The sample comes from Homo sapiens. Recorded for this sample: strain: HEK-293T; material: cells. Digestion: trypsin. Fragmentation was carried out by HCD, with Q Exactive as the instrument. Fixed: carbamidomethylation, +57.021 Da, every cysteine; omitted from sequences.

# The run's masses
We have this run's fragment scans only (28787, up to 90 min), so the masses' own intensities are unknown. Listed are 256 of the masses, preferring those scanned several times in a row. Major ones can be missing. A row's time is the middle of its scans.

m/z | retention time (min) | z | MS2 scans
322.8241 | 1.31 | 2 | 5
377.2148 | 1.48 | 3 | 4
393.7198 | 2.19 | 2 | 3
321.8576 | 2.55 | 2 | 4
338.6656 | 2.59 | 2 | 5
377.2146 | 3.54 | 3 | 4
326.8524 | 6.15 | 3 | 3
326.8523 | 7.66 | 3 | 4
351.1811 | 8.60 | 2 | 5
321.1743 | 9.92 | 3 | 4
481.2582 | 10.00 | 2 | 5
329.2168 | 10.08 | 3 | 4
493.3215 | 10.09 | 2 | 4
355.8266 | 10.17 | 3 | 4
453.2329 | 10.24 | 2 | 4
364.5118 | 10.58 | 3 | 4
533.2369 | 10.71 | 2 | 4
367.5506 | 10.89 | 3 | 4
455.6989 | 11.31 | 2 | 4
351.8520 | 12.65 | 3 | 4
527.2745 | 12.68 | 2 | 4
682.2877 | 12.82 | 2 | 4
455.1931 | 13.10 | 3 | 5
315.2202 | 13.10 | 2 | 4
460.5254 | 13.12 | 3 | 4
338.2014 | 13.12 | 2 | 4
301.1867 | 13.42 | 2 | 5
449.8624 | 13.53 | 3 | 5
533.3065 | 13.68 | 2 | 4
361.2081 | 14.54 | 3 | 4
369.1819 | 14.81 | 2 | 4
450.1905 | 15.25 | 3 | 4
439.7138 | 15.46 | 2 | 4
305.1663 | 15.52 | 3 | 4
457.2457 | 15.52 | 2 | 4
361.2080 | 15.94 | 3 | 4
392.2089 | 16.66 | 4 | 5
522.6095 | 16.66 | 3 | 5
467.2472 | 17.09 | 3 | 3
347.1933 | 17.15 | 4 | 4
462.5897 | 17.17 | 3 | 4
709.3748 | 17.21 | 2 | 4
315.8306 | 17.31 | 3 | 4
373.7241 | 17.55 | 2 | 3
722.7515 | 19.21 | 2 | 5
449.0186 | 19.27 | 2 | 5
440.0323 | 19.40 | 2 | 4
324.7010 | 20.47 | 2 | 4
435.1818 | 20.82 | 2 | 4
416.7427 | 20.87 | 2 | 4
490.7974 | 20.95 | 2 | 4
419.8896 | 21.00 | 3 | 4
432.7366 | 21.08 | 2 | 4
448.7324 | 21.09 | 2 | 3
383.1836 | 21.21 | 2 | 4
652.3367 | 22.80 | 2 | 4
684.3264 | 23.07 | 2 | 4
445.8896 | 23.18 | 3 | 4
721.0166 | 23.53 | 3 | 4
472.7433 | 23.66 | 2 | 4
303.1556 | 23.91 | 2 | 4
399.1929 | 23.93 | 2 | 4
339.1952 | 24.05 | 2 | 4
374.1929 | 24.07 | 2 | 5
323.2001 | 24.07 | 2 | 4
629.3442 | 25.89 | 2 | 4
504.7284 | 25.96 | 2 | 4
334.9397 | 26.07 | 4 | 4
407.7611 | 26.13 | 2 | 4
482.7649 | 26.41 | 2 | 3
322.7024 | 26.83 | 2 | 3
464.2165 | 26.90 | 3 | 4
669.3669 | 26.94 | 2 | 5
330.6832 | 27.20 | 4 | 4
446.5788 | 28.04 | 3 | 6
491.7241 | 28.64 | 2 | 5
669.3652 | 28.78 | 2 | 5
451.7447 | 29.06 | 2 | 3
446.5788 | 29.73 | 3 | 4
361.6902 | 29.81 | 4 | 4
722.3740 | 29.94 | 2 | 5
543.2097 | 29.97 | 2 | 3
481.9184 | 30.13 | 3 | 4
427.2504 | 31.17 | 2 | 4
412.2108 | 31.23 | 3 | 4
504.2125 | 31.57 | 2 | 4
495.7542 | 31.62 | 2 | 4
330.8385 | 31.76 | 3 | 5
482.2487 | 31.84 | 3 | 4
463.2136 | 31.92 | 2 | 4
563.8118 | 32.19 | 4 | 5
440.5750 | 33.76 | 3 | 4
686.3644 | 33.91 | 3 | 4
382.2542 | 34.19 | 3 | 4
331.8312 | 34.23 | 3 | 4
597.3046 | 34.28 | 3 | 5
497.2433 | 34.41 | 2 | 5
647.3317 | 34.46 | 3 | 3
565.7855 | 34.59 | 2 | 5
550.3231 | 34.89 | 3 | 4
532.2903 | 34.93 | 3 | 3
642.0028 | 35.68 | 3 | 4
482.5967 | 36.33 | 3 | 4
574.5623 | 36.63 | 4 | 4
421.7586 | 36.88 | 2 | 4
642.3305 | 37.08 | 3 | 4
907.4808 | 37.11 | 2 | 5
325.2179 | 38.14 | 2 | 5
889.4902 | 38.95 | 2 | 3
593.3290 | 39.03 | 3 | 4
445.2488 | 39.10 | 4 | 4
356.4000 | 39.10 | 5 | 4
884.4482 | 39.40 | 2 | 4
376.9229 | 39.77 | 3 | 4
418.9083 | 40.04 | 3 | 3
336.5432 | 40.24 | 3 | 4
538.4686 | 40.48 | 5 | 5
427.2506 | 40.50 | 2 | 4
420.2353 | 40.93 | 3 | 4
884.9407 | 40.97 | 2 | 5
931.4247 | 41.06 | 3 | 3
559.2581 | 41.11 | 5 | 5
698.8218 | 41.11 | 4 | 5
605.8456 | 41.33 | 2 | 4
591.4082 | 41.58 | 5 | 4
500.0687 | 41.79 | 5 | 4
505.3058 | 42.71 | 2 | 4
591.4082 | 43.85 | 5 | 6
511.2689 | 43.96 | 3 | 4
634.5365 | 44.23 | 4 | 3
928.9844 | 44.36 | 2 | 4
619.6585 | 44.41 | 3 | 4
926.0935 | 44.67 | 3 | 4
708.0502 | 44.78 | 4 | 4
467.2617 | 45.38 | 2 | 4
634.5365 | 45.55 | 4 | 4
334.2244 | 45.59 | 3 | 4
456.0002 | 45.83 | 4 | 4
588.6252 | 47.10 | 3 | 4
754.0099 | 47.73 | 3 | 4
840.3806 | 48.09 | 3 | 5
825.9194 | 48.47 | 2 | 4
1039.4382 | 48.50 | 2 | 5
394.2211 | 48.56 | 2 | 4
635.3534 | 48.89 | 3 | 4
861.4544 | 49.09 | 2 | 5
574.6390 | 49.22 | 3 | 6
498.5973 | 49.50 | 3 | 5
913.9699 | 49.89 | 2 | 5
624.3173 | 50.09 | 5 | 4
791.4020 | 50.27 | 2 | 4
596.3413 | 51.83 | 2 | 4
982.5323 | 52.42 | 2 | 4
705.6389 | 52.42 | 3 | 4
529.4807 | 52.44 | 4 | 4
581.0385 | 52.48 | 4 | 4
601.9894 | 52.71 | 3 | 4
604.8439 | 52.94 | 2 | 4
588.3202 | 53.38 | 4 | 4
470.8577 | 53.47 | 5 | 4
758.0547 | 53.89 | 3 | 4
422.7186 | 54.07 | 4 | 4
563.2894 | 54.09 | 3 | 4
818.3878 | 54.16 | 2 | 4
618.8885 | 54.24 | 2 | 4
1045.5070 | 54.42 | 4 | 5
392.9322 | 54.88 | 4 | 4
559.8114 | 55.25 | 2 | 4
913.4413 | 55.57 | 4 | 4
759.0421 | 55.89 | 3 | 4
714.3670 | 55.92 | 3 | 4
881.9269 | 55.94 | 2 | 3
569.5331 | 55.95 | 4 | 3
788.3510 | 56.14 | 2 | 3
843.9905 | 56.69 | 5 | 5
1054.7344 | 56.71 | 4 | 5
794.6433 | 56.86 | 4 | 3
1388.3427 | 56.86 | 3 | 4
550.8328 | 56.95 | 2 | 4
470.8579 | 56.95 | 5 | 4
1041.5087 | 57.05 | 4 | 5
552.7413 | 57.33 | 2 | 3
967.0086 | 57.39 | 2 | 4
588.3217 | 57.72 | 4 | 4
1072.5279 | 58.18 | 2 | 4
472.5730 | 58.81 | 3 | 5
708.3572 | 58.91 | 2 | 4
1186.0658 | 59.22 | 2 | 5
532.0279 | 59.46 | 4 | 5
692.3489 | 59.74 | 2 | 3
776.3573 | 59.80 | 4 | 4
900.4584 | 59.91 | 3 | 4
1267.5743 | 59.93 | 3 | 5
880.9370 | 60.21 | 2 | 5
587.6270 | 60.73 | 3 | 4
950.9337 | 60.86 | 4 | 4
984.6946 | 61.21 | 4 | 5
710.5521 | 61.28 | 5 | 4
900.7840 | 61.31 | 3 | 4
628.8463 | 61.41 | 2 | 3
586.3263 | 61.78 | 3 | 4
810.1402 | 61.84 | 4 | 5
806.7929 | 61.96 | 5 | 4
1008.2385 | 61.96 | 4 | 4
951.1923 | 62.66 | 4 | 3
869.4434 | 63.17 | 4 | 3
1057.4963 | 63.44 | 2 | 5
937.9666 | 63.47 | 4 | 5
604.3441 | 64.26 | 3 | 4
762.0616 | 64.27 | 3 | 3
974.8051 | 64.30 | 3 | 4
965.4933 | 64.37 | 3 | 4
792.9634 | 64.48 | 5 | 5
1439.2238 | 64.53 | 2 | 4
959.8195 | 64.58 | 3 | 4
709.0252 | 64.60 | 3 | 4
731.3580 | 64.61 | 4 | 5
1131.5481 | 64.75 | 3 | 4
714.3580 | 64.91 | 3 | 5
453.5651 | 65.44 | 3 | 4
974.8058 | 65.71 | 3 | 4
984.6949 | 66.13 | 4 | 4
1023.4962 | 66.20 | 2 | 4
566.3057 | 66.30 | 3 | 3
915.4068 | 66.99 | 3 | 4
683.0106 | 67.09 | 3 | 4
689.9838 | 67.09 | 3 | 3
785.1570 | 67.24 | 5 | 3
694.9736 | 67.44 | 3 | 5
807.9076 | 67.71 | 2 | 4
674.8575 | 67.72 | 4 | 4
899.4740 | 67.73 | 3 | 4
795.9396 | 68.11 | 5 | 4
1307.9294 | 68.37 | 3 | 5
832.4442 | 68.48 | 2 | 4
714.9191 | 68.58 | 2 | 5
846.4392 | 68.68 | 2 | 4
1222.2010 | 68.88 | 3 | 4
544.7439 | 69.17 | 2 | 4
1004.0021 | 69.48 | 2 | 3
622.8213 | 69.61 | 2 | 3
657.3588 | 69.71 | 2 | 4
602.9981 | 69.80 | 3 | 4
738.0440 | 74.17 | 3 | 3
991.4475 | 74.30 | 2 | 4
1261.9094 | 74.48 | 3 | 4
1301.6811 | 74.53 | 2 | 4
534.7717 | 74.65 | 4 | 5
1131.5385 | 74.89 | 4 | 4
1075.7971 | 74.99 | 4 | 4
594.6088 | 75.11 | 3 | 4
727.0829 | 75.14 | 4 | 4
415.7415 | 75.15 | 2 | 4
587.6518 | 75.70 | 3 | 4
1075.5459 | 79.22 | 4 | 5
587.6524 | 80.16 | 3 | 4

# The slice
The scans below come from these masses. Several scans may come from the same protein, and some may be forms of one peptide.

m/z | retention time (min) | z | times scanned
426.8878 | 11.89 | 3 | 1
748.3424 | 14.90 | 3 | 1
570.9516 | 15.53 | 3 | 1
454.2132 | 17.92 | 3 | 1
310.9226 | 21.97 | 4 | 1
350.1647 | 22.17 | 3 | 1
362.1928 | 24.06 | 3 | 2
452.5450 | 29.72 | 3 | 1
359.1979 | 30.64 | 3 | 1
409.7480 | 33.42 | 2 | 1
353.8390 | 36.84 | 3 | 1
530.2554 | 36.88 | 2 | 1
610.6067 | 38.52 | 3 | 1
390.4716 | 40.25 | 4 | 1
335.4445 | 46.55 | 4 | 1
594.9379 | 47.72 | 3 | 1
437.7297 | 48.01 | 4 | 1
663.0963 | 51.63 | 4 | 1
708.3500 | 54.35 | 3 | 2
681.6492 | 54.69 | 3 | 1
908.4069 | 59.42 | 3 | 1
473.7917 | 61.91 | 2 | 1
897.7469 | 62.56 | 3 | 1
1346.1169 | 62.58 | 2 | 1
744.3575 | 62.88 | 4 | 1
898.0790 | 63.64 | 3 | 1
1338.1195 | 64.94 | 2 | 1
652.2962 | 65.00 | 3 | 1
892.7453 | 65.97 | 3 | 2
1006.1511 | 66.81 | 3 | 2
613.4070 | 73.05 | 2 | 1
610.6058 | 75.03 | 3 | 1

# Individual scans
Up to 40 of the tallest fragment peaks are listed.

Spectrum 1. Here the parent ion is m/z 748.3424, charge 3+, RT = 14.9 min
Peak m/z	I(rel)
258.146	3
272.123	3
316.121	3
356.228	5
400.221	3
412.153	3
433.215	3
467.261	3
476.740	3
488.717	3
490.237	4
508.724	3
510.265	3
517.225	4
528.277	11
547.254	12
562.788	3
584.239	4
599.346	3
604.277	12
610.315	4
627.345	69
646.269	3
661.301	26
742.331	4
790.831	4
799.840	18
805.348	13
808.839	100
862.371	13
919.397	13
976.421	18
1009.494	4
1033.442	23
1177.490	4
Sequences that fit:
1. AAEKQVPGGGGGGGSGGGGGSGGGGSGGGR (confidence 99%)
Explained peaks: 808.839 y24++; 627.345 b6+; 661.301 y9+; 1033.442 y15+; 976.421 y14+; 799.840 y24-H2O++; 919.397 y13+; 862.371 y12+; 805.348 y11+; 547.254 y7+; 604.277 y8+; 528.277 b5+; 356.228 internal KQV; 490.237 y6+; 517.225 y15++; 610.315 b6-NH3+; 742.331 prec-H2O+++; 1009.494 b12+; 1177.490 y17+; 599.346 a6+; 488.717 y14++; 646.269 y19++; 433.215 y5+; 272.123 b3+; 510.265 b5-H2O+; 400.221 b4+; 476.740 b11++; 258.146 internal EK

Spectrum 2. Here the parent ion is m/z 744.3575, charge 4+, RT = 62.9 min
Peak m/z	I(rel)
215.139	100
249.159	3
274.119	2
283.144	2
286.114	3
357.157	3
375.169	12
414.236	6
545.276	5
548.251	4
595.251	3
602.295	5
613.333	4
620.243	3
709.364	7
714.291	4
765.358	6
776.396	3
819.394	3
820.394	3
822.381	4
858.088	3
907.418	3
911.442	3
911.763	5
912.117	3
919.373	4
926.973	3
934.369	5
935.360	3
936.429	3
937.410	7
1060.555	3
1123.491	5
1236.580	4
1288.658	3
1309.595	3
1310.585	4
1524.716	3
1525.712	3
Sequences that fit:
1. GLKDMGYGN(deam)WISKPQEEKNFYLCPV (confidence 75%)
2. GLKDMGYGNWISKPQEEKN(deam)FYLCPV (confidence 10%)
Explained peaks under the best match: 215.139 y2+; 375.169 y3+; 937.410 b9+; 765.358 b7+; 414.236 b4+; 602.295 b6+; 1123.491 b10+; 545.276 b5+; 1236.580 b11+; 822.381 b8+; 357.157 y3-H2O+

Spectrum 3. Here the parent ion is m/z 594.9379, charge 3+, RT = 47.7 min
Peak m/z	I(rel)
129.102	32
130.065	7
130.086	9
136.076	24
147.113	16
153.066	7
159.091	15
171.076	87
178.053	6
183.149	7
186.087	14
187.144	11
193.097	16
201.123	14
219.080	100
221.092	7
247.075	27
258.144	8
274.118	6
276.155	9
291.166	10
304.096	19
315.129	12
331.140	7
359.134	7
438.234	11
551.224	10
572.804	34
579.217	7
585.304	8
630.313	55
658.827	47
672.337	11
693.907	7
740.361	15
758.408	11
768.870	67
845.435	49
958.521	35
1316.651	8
Sequences that fit:
1. DMGYGN(deam)WISKPQEEK (confidence 98%)
Explained peaks: 219.080 a2+; 768.870 y13++; 630.313 y5+; 845.435 y7+; 658.827 y11++; 958.521 y8+; 572.804 y9++; 129.102 y1-H2O+; 247.075 b2+; 136.076 imm. Y; 304.096 b3+; 193.097 internal GY-CO; 147.113 y1+; 740.361 y12++; 159.091 imm. W; 201.123 internal IS; 758.408 y6+; 276.155 y2+; 130.086 y1-NH3+; 258.144 y2-H2O+; 1316.651 y11+; 221.092 internal GY; 359.134 internal GN(deam)W

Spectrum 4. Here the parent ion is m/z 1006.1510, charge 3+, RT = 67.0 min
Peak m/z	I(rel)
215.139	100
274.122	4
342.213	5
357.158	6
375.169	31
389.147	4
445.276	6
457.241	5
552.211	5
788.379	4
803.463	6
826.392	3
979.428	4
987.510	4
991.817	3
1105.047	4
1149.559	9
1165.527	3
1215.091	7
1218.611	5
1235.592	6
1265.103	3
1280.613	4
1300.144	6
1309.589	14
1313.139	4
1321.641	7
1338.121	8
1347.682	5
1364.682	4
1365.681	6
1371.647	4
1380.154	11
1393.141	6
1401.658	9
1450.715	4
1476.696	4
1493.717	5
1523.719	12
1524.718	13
Sequences that fit:
1. GLK(carb)DMGYGNWISKPQEEKNFYLCPV (confidence 25%)
2. (carb)-GLKDMGYGNWISKPQEEKNFYLCPV (confidence 10%)
Explained peaks under the best match: 215.139 y2+; 375.169 y3+; 1524.718 y12+ 13C; 1523.719 y12+; 1401.658 b23++; 1338.121 y22++; 1215.091 y20++; 1321.641 b22++; 1393.141 b23-NH3++; 357.158 y3-H2O+; 1493.717 b13+; 342.213 b3+; 457.241 b4+; 274.122 internal LC; 1105.047 y18++; 1280.613 y21++; 1313.139 b22-NH3++; 1476.696 b13-NH3+; 979.428 b9+; 1265.103 b21++; 1165.527 b10+

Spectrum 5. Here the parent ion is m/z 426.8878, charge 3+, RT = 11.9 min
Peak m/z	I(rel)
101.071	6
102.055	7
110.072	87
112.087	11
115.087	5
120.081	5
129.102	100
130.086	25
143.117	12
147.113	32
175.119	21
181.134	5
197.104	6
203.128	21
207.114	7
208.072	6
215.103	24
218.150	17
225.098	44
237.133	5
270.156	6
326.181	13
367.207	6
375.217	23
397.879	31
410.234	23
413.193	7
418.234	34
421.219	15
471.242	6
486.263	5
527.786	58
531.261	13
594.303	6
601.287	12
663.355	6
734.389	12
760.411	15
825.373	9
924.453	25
Sequences that fit:
1. SHIRTDDVHAK (confidence 85%)
Explained peaks: 129.102 y1-H2O+; 110.072 imm. H; 527.786 y9++; 225.098 b2+; 147.113 y1+; 397.879 y10+++; 130.086 y1-NH3+; 924.453 b8+; 215.103 internal DV; 218.150 y2+; 421.219 prec-NH3+++; 531.261 b9++; 112.087 imm. R-NH3; 413.193 b7++; 471.242 y8++; 197.104 a2+; 237.133 internal VH; 486.263 internal IRTD

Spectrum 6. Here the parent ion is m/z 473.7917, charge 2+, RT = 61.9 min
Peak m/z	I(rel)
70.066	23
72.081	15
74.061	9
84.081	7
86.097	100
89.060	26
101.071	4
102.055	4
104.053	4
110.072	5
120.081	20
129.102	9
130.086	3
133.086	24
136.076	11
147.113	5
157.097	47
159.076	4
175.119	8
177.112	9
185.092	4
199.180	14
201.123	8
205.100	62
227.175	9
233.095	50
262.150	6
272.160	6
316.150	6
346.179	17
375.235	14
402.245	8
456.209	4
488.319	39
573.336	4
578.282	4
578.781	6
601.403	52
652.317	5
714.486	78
Sequences that fit:
1. TMLLLSLR (confidence 70%)
2. TLMLLSLR (confidence 5%)
Explained peaks under the best match: 86.097 imm. L/I; 714.486 y6+; 205.100 a2+; 601.403 y5+; 233.095 b2+; 488.319 y4+; 346.179 b3+; 375.235 y3+; 199.180 internal LL-CO; 74.061 a1+; 227.175 internal LL; 201.123 internal LS; 175.119 y1+; 104.053 imm. M

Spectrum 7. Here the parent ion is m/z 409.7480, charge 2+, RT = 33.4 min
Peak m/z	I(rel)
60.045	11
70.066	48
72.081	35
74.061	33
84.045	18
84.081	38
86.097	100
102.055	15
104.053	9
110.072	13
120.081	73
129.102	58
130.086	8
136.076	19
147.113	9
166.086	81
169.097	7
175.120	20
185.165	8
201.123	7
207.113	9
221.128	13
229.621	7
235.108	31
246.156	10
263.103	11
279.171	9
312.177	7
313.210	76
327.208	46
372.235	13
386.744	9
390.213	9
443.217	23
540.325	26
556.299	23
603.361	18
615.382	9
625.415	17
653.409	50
Sequences that fit:
1. SKRPALF (confidence 85%)
Explained peaks: 86.097 imm. L/I; 166.086 y1+; 120.081 imm. F; 653.409 b6+; 70.066 imm. P; 327.208 b6++; 84.081 imm. K-NH3; 540.325 b5+; 603.361 y5+; 625.415 a6+; 372.235 b3+; 60.045 a1+; 279.171 y2+; 169.097 internal PA

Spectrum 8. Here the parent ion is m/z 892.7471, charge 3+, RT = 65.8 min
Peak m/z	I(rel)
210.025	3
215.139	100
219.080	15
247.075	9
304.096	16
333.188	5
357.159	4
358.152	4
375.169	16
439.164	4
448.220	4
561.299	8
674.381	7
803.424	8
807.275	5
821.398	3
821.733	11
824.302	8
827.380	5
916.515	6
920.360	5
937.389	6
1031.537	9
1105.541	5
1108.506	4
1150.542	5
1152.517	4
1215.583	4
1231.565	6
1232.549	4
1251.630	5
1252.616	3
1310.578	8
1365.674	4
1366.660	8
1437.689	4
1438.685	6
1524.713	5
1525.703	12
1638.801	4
Compared with scan 3, this peptide measures about 893.43 Da heavier. Shared peaks include scan 3's b2+ and b3+. Shifted by that mass, divided by the ion's charge: scan 3's y11++ to 1105.541 (y18++ here), y13++ to 1215.583 (y20++ here).
Sequences that fit:
1. DMGYGNWISKPQEEKN(deam)FYLCPV (confidence 65%)
2. DMGYGNWISKPQ(deam)EEKNFYLCPV (confidence 15%)
Explained peaks under the best match: 215.139 y2+; 375.169 y3+; 304.096 b3+; 219.080 a2+; 247.075 b2+; 824.302 b7+; 1231.565 b20++; 937.389 b8+; 1524.713 y12+; 1105.541 y18++; 807.275 b7-NH3+; 920.360 b8-NH3+; 1152.517 b10+; 357.159 y3-H2O+; 1232.549 b11-NH3+; 358.152 internal GNW; 1215.583 y20++

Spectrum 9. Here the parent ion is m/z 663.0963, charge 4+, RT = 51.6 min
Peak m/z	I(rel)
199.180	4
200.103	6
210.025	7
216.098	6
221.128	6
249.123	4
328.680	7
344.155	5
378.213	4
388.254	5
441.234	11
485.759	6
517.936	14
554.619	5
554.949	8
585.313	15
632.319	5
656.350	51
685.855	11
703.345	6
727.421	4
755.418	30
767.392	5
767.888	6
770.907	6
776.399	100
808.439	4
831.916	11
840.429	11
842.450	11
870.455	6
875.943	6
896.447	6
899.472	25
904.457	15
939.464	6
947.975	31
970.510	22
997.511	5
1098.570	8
Sequences that fit:
1. RLWEAVSGAQPVGREEVEHMIQK (confidence 90%)
Explained peaks: 776.399 y13++; 656.350 b5+; 947.975 y17++; 755.418 b6+; 899.472 b8+; 970.510 b9+; 585.313 b4+; 904.457 y16++; 517.936 y13+++; 840.429 y14++; 441.234 b8-H2O++; 831.916 y14-NH3++; 842.450 b7+; 1098.570 b10+; 328.680 b5++; 939.464 y17-NH3++; 767.888 y13-NH3++; 200.103 internal AQ; 875.943 y15++; 216.098 internal SGA; 485.759 b9++; 767.392 y6-H2O+; 632.319 y17+++; 344.155 internal SGAQ; 997.511 b18++; 388.254 y3+; 727.421 a6+; 378.213 b6++

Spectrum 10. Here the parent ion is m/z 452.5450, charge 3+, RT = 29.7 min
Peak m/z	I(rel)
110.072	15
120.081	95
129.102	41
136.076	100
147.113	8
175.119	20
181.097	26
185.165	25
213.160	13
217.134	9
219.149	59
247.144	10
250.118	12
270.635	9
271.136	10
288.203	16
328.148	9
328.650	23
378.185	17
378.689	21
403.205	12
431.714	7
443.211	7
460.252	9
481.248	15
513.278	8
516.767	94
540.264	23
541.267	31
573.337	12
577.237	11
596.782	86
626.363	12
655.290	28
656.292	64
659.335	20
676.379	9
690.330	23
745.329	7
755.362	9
Sequences that fit:
1. YCAVCREELR (confidence 99%)
Explained peaks: 136.076 imm. Y; 516.767 y8++; 596.782 y9++; 175.119 y1+; 288.203 y2+; 481.248 y7++; 431.714 y6++

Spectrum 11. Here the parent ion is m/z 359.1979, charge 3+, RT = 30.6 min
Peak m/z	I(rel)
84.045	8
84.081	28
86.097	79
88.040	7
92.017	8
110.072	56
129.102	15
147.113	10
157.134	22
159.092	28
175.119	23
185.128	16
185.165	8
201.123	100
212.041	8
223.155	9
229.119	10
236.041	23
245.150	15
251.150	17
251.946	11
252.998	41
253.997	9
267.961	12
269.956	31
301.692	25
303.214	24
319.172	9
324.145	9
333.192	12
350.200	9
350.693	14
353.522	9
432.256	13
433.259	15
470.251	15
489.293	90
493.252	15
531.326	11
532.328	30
Sequences that fit:
1. HLQNLHWK (confidence 99%)
Explained peaks: 86.097 imm. L/I; 110.072 imm. H; 159.092 imm. W; 84.081 imm. K-NH3; 251.150 b2+; 493.252 b4+; 129.102 y1-H2O+; 470.251 y3+; 333.192 y2+; 147.113 y1+; 353.522 prec-NH3+++; 223.155 a2+; 84.045 imm. Q-NH3

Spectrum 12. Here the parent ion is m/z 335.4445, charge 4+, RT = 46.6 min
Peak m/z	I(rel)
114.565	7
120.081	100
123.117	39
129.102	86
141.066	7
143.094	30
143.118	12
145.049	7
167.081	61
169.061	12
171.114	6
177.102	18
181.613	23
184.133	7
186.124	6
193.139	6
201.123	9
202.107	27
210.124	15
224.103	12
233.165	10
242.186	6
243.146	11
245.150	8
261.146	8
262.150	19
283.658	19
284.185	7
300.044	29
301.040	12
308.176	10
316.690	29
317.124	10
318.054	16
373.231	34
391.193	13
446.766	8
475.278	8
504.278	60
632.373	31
Sequences that fit:
1. GKGFGFIKLESR (confidence 99%)
Explained peaks: 120.081 imm. F; 504.278 y4+; 373.231 y6++; 632.373 y5+; 316.690 y5++; 262.150 y2+; 391.193 y3+; 243.146 b3+; 308.176 y5-NH3++; 475.278 y8++; 446.766 y7++; 186.124 b2+

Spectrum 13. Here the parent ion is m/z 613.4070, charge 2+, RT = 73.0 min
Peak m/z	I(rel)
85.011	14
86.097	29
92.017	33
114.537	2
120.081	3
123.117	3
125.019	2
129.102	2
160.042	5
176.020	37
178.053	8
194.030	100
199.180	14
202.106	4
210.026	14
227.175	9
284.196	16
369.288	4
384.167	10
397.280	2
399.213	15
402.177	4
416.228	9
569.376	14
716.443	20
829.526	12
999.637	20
Sequences that fit:
1. LLGLLFPLLAR (confidence 99%)
Explained peaks: 86.097 imm. L/I; 716.443 y6+; 999.637 y9+; 284.196 b3+; 199.180 a2+; 569.376 y5+; 829.526 y7+; 227.175 b2+; 369.288 a4+; 120.081 imm. F; 397.280 b4+

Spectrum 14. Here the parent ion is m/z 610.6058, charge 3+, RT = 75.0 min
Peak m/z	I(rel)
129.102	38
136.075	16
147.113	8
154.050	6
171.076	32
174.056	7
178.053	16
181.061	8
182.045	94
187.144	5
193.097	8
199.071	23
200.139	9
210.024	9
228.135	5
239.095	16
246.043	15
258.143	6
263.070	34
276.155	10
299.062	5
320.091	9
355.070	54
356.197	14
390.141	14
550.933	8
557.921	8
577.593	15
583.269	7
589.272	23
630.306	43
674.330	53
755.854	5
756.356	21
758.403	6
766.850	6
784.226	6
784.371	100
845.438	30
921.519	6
Compared with scan 3, the neutral mass is about 47.00 Da heavier. Recurring here: scan 3's y1+, y2+, y5+, y6+ and y7+.
Sequences that fit:
1. DM(ox)GYGNW(diox)ISKPQEEK (confidence 85%)
Explained peaks: 784.371 y13++; 674.330 y11++; 630.306 y5+; 129.102 y1-H2O+; 263.070 b2+; 845.438 y7+; 199.071 b2-CH4SO+; 589.272 prec-CH4SO+++; 136.075 imm. Y; 390.141 internal GNW(diox); 276.155 y2+; 320.091 b3+; 147.113 y1+; 258.143 y2-H2O+; 758.403 y6+; 755.854 y12++

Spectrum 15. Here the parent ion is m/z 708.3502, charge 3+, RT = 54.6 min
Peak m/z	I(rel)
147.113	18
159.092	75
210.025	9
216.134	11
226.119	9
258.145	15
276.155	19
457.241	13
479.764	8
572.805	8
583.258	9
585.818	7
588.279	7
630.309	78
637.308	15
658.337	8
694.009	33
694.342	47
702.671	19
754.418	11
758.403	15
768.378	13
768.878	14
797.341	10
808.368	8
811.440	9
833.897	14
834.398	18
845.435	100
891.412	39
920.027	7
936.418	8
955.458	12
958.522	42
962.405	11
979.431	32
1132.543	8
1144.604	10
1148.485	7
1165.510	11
Compared with scan 3, the neutral mass is about 340.24 Da heavier. The peaks in common include scan 3's y1+, y2+, y5+, y6+, y7+, y8+ and y9++.
Sequences that fit:
1. (carb)-GLKDMGYGNWISKPQEEK (confidence 85%)
Explained peaks: 845.435 y7+; 630.309 y5+; 159.092 imm. W; 958.522 y8+; 891.412 y15++; 979.431 b9+; 702.671 prec-NH3+++; 276.155 y2+; 147.113 y1+; 834.398 y14++ 13C; 637.308 y16+++; 258.145 y2-H2O+; 758.403 y6+; 833.897 y14++; 768.878 y13++ 13C; 768.378 y13++; 457.241 b4+; 955.458 y16++; 216.134 internal SK; 962.405 b9-NH3+; 1165.510 b10+; 1144.604 y9+; 583.258 b10++; 226.119 internal PQ; 479.764 y8++; 658.337 y11++; 808.368 b7+; 572.805 y9++; 588.279 b5+; 1148.485 b10-NH3+

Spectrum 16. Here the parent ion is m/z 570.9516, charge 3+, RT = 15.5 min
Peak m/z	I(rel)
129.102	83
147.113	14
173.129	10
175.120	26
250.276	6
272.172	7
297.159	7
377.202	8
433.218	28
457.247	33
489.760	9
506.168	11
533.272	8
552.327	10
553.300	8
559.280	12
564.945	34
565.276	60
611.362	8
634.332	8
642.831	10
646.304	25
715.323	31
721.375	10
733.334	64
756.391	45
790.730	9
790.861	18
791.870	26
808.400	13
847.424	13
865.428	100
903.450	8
Sequences that fit:
1. KAESTESIGSSEKTEK (confidence 99%)
Explained peaks: 865.428 y8+; 129.102 y1-H2O+; 733.334 b7+; 565.276 prec-NH3+++; 564.945 prec-H2O+++; 715.323 b7-H2O+; 433.218 y8++; 791.870 y15++; 646.304 b6+; 147.113 y1+; 808.400 y7+; 847.424 y8-H2O+; 721.375 y6+; 489.760 y9++; 903.450 b9+; 634.332 y5+; 533.272 y10++; 377.202 y3+

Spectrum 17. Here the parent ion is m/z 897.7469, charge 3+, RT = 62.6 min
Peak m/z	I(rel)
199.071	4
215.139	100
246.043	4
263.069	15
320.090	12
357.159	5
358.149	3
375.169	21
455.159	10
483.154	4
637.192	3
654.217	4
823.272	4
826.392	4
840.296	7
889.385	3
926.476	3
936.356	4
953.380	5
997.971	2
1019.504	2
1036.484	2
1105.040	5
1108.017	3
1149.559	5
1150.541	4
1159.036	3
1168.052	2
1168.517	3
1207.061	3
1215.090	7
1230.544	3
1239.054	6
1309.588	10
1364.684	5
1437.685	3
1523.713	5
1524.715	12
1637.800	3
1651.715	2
Against scan 14, this peptide measures about 861.42 Da heavier. Shared peaks include that scan's b2+ and b3+. Moved by the same mass, divided by the ion's charge: scan 14's y11++ to 1105.040 (y18++ here), y13++ to 1215.090 (y20++ here).
Sequences that fit:
1. DM(ox)GYGNWISKPQEEKNFYLCPV (confidence 90%)
Explained peaks: 215.139 y2+; 375.169 y3+; 263.069 b2+; 320.090 b3+; 455.159 a4+; 840.296 b7+; 1215.090 y20++; 1239.054 b20++; 953.380 b8+; 1523.713 y12+; 1105.040 y18++; 357.159 y3-H2O+; 936.356 b8-NH3+; 823.272 b7-NH3+; 483.154 b4+; 199.071 b2-CH4SO+; 654.217 b6+; 358.149 internal GNW; 1168.517 b10+; 637.192 b6-NH3+; 1159.036 b19++; 926.476 y15++; 1230.544 b20-NH3++; 889.385 b8-CH4SO+; 1019.504 y16++; 1651.715 b14+

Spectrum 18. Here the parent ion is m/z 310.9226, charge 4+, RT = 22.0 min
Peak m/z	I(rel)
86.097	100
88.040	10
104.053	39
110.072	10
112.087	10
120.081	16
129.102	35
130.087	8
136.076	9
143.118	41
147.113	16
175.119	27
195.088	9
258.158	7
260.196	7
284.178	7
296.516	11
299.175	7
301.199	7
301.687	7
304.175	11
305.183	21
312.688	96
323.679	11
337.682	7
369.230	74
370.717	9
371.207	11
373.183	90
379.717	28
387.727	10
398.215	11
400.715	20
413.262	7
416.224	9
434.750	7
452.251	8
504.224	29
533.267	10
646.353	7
Sequences that fit:
1. RTDMLGHVRR (confidence 99%)
Explained peaks: 86.097 imm. L/I; 312.688 y5++; 373.183 b3+; 369.230 y6++; 104.053 imm. M; 504.224 b4+; 175.119 y1+; 304.175 y5-NH3++; 110.072 imm. H; 88.040 imm. D; 112.087 imm. R-NH3; 195.088 internal GH; 258.158 b2+; 434.750 y7++; 284.178 y4++; 413.262 y3-NH3+

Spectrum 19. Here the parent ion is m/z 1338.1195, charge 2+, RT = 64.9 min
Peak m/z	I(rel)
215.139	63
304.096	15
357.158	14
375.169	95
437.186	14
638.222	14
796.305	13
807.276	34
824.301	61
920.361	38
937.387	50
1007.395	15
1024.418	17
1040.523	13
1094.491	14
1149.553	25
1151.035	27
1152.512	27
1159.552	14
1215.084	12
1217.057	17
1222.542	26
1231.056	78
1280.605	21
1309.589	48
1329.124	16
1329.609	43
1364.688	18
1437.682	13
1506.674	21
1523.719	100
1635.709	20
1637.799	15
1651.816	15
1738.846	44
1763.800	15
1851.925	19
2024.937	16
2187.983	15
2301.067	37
Against scan 17, this peptide measures about 15.99 Da lighter. Recurring here: scan 17's y2+, y3+, y12+ and y20++. Shifted by that mass: that scan's b3+ to 304.096, b6+ to 638.222, b7+ to 824.301, b8+ to 937.387, b10+ to 1152.512.
Sequences that fit:
1. DMGYGNWISKPQEEKNFYLCPV (confidence 99%)
Explained peaks: 1523.719 y12+; 375.169 y3+; 1231.056 b20++; 215.139 y2+; 824.301 b7+; 937.387 b8+; 1738.846 y14+; 1329.609 prec-NH3++; 920.361 b8-NH3+; 2301.067 b19+; 807.276 b7-NH3+; 1152.512 b10+; 1151.035 b19++; 1222.542 b20-NH3++; 1280.605 y21++; 1506.674 b13+; 1635.709 b14+; 1851.925 y15+; 1024.418 b9+; 1329.124 prec-H2O++; 1007.395 b9-NH3+; 1651.816 y13+; 1763.800 b15+; 2187.983 b18+; 304.096 b3+; 1094.491 b18++; 638.222 b6+; 437.186 internal YLC; 357.158 y3-H2O+; 796.305 a7+; 1040.523 y8+; 1215.084 y20++

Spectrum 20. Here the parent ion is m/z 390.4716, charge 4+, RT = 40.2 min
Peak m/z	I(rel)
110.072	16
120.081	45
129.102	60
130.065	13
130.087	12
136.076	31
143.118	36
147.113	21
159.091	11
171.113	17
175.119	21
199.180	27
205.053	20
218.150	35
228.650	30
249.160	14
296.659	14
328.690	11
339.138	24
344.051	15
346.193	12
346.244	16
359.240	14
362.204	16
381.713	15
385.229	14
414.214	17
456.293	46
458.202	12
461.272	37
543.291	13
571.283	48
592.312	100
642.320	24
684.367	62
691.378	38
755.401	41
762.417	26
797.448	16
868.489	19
Sequences that fit:
1. LIRDEGLAVMDKAK (confidence 99%)
Explained peaks: 592.312 y5+; 684.367 b6+; 129.102 y1-H2O+; 691.378 y6+; 461.272 y4+; 143.118 internal GL-CO; 218.150 y2+; 199.180 a2+; 762.417 y7+; 147.113 y1+; 868.489 b8+; 171.113 internal GL; 797.448 b7+; 346.244 y3+; 381.713 y7++; 296.659 y5++; 130.087 y1-NH3+; 458.202 internal RDEG; 346.193 y6++

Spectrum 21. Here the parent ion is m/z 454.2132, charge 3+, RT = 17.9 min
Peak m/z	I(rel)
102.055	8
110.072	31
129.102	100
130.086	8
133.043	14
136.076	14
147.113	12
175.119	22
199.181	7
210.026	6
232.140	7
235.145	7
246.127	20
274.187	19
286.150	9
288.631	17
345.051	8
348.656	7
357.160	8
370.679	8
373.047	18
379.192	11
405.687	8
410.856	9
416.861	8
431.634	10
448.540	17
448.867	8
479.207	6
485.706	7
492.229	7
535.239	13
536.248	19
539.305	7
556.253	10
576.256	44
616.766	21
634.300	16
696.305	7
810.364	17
Sequences that fit:
1. KYVCPHPSCGR (confidence 99%)
Explained peaks: 576.256 y5+; 110.072 imm. H; 175.119 y1+; 616.766 y10++; 288.631 y5++; 448.540 prec-NH3+++; 810.364 y7+; 136.076 imm. Y; 133.043 imm. C(cam); 535.239 y9++; 556.253 b9-H2O++; 405.687 y7++; 357.160 y6++; 232.140 y2+; 485.706 y8++; 479.207 y4+

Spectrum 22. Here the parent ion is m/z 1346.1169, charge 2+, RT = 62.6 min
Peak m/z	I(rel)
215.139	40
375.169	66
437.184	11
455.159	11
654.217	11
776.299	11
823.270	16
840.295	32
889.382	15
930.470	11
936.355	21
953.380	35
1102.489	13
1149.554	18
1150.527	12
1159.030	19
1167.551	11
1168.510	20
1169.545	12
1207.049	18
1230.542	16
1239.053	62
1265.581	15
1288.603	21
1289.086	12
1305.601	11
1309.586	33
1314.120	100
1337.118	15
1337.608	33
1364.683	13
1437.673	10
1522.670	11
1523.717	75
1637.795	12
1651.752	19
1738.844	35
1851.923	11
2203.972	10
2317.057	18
The same neutral mass as scan 17, at another charge and at about the same time. Shared peaks include that scan's b7+, b8+, b10+, b19++, b20++, y2+, y3+ and y12+.
Sequences that fit:
1. DM(ox)GYGNWISKPQEEKNFYLCPV (confidence 90%)
Explained peaks: 1314.120 prec-CH4SO++; 1523.717 y12+; 375.169 y3+; 1239.053 b20++; 215.139 y2+; 1738.844 y14+; 953.380 b8+; 1337.608 prec-NH3++; 840.295 b7+; 936.355 b8-NH3+; 1288.603 y21++; 1168.510 b10+; 1159.030 b19++; 2317.057 b19+; 1230.542 b20-NH3++; 823.270 b7-NH3+; 889.382 b8-CH4SO+; 1337.118 prec-H2O++; 1102.489 b18++; 1150.527 b19-NH3++; 654.217 b6+; 1522.670 b13+; 437.184 internal YLC; 776.299 b7-CH4SO+; 1851.923 y15+; 2203.972 b18+

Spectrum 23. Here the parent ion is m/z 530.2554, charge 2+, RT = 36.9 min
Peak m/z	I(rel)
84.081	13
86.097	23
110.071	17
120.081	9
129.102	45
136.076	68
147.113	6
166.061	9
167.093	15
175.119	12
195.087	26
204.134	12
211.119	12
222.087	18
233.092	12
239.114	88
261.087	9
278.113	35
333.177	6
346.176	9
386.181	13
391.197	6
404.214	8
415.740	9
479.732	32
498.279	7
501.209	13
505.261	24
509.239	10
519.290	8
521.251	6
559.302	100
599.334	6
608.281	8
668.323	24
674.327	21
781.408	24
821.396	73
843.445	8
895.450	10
Sequences that fit:
1. THFDPMGVR (confidence 99%)
Explained peaks: 559.302 y5+; 239.114 b2+; 821.396 y7+; 479.732 y8++; 674.327 y6+; 110.071 imm. H; 386.181 b3+; 501.209 b4+; 175.119 y1+; 211.119 a2+; 120.081 imm. F; 521.251 prec-H2O++

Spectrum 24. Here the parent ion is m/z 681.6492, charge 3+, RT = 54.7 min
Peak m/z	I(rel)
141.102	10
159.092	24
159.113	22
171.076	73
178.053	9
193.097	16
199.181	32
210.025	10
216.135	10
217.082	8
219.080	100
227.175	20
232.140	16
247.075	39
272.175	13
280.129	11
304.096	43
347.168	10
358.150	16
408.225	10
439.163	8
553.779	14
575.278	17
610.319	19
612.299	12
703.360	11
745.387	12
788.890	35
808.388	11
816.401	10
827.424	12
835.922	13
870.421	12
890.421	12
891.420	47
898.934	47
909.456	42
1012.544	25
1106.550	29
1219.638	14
Against scan 19, this peptide measures about 632.30 Da lighter. Shared peaks include scan 19's b3+. Shifted by that mass, divided by the ion's charge: that scan's y8+ to 408.225 (y3+ here), y12+ to 891.420 (y7+ here), y14+ to 1106.550 (y9+ here), y15+ to 1219.638 (y10+ here), y20++ to 898.934 (y15++ here).
Sequences that fit:
1. DMGYGNWISKPQEEKNF (confidence 99%)
Explained peaks: 219.080 a2+; 891.420 y7+; 898.934 y15++; 304.096 b3+; 247.075 b2+; 788.890 y13++; 1106.550 y9+; 159.092 imm. W; 610.319 y10++; 358.150 internal GNW; 553.779 y9++; 1219.638 y10+; 870.421 y14++; 612.299 internal PQEEK; 890.421 y15-NH3++; 703.360 y11++; 280.129 y2+; 408.225 y3+; 216.135 internal SK

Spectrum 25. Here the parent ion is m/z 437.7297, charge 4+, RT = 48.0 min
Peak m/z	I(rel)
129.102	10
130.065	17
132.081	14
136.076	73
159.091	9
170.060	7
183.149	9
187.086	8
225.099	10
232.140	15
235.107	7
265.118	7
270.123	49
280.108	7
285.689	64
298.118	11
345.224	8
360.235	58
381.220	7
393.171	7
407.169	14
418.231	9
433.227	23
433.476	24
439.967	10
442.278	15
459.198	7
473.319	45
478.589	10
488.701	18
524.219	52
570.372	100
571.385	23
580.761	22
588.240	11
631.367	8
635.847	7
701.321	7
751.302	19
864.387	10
Sequences that fit:
1. QWYESHYALPLGRK (confidence 90%)
Explained peaks: 570.372 y5+; 136.076 imm. Y; 285.689 y5++; 360.235 y3+; 524.219 b8-H2O++; 473.319 y4+; 433.476 prec-H2O++++ 13C; 433.227 prec-H2O++++; 580.761 b9-H2O++; 488.701 b7-H2O++; 407.169 b6-H2O++; 298.118 b2-NH3+; 478.589 y12+++; 129.102 y1-H2O+; 225.099 internal SH; 159.091 imm. W; 235.107 internal YA; 635.847 y11++; 459.198 internal SHYA; 381.220 y10+++

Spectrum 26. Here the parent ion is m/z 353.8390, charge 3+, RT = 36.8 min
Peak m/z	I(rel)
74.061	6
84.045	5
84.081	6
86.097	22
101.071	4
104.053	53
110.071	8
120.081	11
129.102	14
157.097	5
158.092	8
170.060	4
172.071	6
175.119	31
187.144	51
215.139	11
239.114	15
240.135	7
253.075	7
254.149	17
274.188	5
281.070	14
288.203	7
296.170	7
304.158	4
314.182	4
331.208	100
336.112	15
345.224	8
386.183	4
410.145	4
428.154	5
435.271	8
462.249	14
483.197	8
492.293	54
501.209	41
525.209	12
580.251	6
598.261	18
The same neutral mass as scan 23, in a different charge state and at about the same time. Shared peaks include scan 23's b2+, b3+, b4+ and y1+.
Sequences that fit:
1. THFDPMGVR (confidence 99%)
Explained peaks: 331.208 y3+; 104.053 imm. M; 501.209 b4+; 175.119 y1+; 598.261 b5+; 239.114 b2+; 129.102 internal GV-CO; 462.249 y4+; 120.081 imm. F; 158.092 y1-NH3+; 110.071 imm. H; 483.197 b4-H2O+; 580.251 b5-H2O+; 74.061 a1+; 157.097 internal GV; 274.188 y2+; 314.182 y3-NH3+; 386.183 b3+

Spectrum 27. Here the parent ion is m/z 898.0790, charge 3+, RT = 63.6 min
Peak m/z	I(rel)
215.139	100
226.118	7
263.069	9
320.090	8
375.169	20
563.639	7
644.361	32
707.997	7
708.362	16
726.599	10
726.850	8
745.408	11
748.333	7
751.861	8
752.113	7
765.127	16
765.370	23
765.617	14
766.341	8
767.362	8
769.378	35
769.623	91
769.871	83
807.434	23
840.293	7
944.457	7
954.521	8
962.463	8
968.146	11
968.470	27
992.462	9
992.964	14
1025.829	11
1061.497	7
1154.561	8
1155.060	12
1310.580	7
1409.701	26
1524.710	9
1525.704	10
Sequences that fit:
1. DM(ox)GYGNWISKPQEEKNFYLCPV with an M+1 precursor (confidence 40%)
2. DM(ox)GYGNWISKPQEEKN(deam)FYLCPV (confidence 15%)
Explained peaks under the best match: 215.139 y2+; 375.169 y3+; 263.069 b2+; 320.090 b3+; 840.293 b7+

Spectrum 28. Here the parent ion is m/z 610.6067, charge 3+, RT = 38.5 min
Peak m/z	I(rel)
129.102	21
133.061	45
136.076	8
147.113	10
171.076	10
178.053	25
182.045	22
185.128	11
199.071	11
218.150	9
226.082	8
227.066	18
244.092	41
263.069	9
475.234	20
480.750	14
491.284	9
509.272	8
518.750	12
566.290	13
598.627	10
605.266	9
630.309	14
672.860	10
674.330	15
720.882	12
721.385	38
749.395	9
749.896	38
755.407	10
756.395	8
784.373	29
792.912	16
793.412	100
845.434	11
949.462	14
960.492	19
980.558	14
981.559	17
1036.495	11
Sequences that fit:
1. DM(ox)GYGNW(diox)ISKPQEEK (confidence 35%)
Explained peaks: 784.373 y13++; 129.102 y1-H2O+; 674.330 y11++; 630.309 y5+; 845.434 y7+; 199.071 b2-CH4SO+; 147.113 y1+; 263.069 b2+; 136.076 imm. Y

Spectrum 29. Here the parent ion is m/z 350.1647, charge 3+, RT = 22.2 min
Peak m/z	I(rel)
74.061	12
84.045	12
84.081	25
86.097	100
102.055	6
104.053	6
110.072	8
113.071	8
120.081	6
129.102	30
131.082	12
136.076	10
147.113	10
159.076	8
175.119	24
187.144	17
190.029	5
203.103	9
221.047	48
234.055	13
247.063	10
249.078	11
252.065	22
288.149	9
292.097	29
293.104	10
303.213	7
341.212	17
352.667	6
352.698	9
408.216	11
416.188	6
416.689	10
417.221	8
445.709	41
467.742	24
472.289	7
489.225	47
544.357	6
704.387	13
Sequences that fit:
1. ASWEERDR (confidence 99%)
Explained peaks: 489.225 y7++; 445.709 y6++; 175.119 y1+; 131.082 a2+; 84.045 imm. E-H2O; 288.149 y4++; 159.076 b2+; 102.055 imm. E; 352.667 y5++

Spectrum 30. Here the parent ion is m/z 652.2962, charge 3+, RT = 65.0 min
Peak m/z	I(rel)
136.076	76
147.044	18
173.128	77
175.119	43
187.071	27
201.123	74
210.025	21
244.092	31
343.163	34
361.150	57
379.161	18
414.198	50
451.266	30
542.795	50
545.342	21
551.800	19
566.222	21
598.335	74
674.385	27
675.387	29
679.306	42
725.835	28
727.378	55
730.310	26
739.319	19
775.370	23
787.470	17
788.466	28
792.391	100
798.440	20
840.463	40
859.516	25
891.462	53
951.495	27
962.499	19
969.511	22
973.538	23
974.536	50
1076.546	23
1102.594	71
Sequences that fit:
1. ADGYVLEGKELEFYLR and an iron(III) ion in place of three protons (+52.911 Da), position not fixed by the fragments (confidence 90%)
Explained peaks: 136.076 imm. Y; 598.335 y4+; 727.378 y5+; 175.119 y1+; 840.463 y6+; 244.092 b3+; 451.266 y3+; 187.071 b2+; 951.495 y7-H2O+; 969.511 y7+

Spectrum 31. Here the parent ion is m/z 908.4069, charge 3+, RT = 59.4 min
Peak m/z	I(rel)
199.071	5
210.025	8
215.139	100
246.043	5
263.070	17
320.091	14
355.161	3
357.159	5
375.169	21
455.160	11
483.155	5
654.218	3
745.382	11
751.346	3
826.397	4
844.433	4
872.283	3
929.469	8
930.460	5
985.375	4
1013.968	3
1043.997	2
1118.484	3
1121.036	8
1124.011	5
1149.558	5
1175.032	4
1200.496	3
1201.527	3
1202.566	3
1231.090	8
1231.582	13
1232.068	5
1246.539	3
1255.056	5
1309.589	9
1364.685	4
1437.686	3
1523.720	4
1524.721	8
Compared with scan 22, this peptide measures about 31.98 Da heavier. Recurring here: that scan's b6+, y2+, y3+ and y12+. Moved by the same mass, divided by the ion's charge: scan 22's b7+ to 872.283, b8+ to 985.375, b10+ to 1200.496, b18++ to 1118.484, b19++ to 1175.032.
Sequences that fit:
1. DM(ox)GYGNW(diox)ISKPQEEKNFYLCPV (confidence 90%)
Explained peaks: 215.139 y2+; 375.169 y3+; 263.070 b2+; 320.091 b3+; 455.160 a4+; 1121.036 y18++; 357.159 y3-H2O+; 483.155 b4+; 199.071 b2-CH4SO+; 1523.720 y12+; 1175.032 b19++; 985.375 b8+; 355.161 internal PQE; 872.283 b7+; 1118.484 b18++; 1200.496 b10+; 1202.566 y19++; 1246.539 b20-NH3++; 654.218 b6+

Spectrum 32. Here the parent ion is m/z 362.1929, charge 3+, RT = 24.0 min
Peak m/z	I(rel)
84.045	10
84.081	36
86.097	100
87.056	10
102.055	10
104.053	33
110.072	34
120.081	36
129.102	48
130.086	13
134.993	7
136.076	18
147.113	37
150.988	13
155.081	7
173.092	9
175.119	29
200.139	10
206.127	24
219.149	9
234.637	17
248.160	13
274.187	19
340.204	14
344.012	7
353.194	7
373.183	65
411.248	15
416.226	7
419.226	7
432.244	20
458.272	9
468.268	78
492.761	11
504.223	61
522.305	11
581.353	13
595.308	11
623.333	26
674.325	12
Compared with scan 18, the neutral mass is about 156.10 Da lighter. The peaks in common include scan 18's b3+, b4+ and y1+. Shifted by that mass, divided by the ion's charge: scan 18's y4++ to 206.127 (y3++ here), y5++ to 234.637 (y4++ here).
Sequences that fit:
1. RTDMLGHVR (confidence 99%)
Explained peaks: 86.097 imm. L/I; 468.268 y4+; 373.183 b3+; 504.223 b4+; 110.072 imm. H; 104.053 imm. M; 175.119 y1+; 206.127 y3++; 274.187 y2+; 234.637 y4++; 411.248 y3+; 581.353 y5+; 674.325 b6+

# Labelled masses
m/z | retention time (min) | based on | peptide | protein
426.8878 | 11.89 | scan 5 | SHIRTDDVHAK | DDX1
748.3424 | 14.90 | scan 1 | AAEKQVPGGGGGGGSGGGGGSGGGGSGGGR | SRP68
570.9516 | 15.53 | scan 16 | KAESTESIGSSEKTEK | UPF3B
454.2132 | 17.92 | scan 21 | KYVCPHPSCGR | ZFP91
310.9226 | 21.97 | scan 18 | RTDMLGHVRR | TRMT1L
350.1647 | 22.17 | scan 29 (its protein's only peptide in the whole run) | ASWEERDR | MRPS22 (rests on one peptide)
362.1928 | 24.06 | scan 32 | RTDMLGHVR | TRMT1L
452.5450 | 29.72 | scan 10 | YCAVCREELR | ZNF598
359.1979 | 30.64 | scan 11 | HLQNLHWK | TRMT1L
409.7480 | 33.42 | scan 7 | SKRPALF | GTF3C5
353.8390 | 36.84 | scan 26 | THFDPMGVR | TRMT1L
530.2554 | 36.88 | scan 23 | THFDPMGVR | TRMT1L
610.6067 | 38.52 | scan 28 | DM(ox)GYGNW(diox)ISKPQEEK (only a guess) | ADAR, if the peptide is right
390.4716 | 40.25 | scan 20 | LIRDEGLAVMDKAK | ASPH
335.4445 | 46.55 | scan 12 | GKGFGFIKLESR | SFPQ
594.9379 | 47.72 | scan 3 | DMGYGN(deam)WISKPQEEK | ADAR
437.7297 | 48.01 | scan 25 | QWYESHYALPLGRK | RPS8
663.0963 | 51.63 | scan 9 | RLWEAVSGAQPVGREEVEHMIQK | ZNF346
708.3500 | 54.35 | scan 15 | (carb)-GLKDMGYGNWISKPQEEK | ADAR
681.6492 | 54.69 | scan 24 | DMGYGNWISKPQEEKNF | ADAR
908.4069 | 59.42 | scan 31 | DM(ox)GYGNW(diox)ISKPQEEKNFYLCPV | ADAR
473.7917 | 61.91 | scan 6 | TMLLLSLR (uncertain) | -
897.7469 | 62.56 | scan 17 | DM(ox)GYGNWISKPQEEKNFYLCPV | ADAR
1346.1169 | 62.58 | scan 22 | DM(ox)GYGNWISKPQEEKNFYLCPV | ADAR
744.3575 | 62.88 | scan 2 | GLKDMGYGN(deam)WISKPQEEKNFYLCPV (site uncertain) | ADAR
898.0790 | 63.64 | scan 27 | DM(ox)GYGNWISKPQEEKNFYLCPV with an M+1 precursor (only a guess) | ADAR, if the peptide is right
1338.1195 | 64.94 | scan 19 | DMGYGNWISKPQEEKNFYLCPV | ADAR
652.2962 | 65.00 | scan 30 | ADGYVLEGKELEFYLR and an iron(III) ion in place of three protons (+52.911 Da), position not fixed by the fragments | RPS8
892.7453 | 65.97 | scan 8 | DMGYGNWISKPQEEKN(deam)FYLCPV (uncertain) | ADAR, if the peptide is right
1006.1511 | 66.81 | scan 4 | GLK(carb)DMGYGNWISKPQEEKNFYLCPV (only a guess) | ADAR, if the peptide is right
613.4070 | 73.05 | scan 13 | LLGLLFPLLAR | IPO4
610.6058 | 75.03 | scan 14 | DM(ox)GYGNW(diox)ISKPQEEK | ADAR

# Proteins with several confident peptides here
- Scans 2, 3, 14, 15, 17, 19, 22, 24 and 31: 5 peptides of Double-stranded RNA-specific adenosine deaminase (ADAR, P55265). These scans cover residues 1202-1226 of its 1226 residues. Scans 4, 8, 27 and 28 may belong here too.
- Scans 11, 18, 23, 26 and 32: 4 peptides of tRNA (guanine(27)-N(2))-dimethyltransferase (TRMT1L, Q7Z2T5). These scans cover residues 140-147, 196-205 and 668-676 of its 733 residues.
- Scans 25 and 30: 2 peptides of Small ribosomal subunit protein eS8 (RPS8, P62241). These scans cover residues 111-124 and 185-200 of its 208 residues.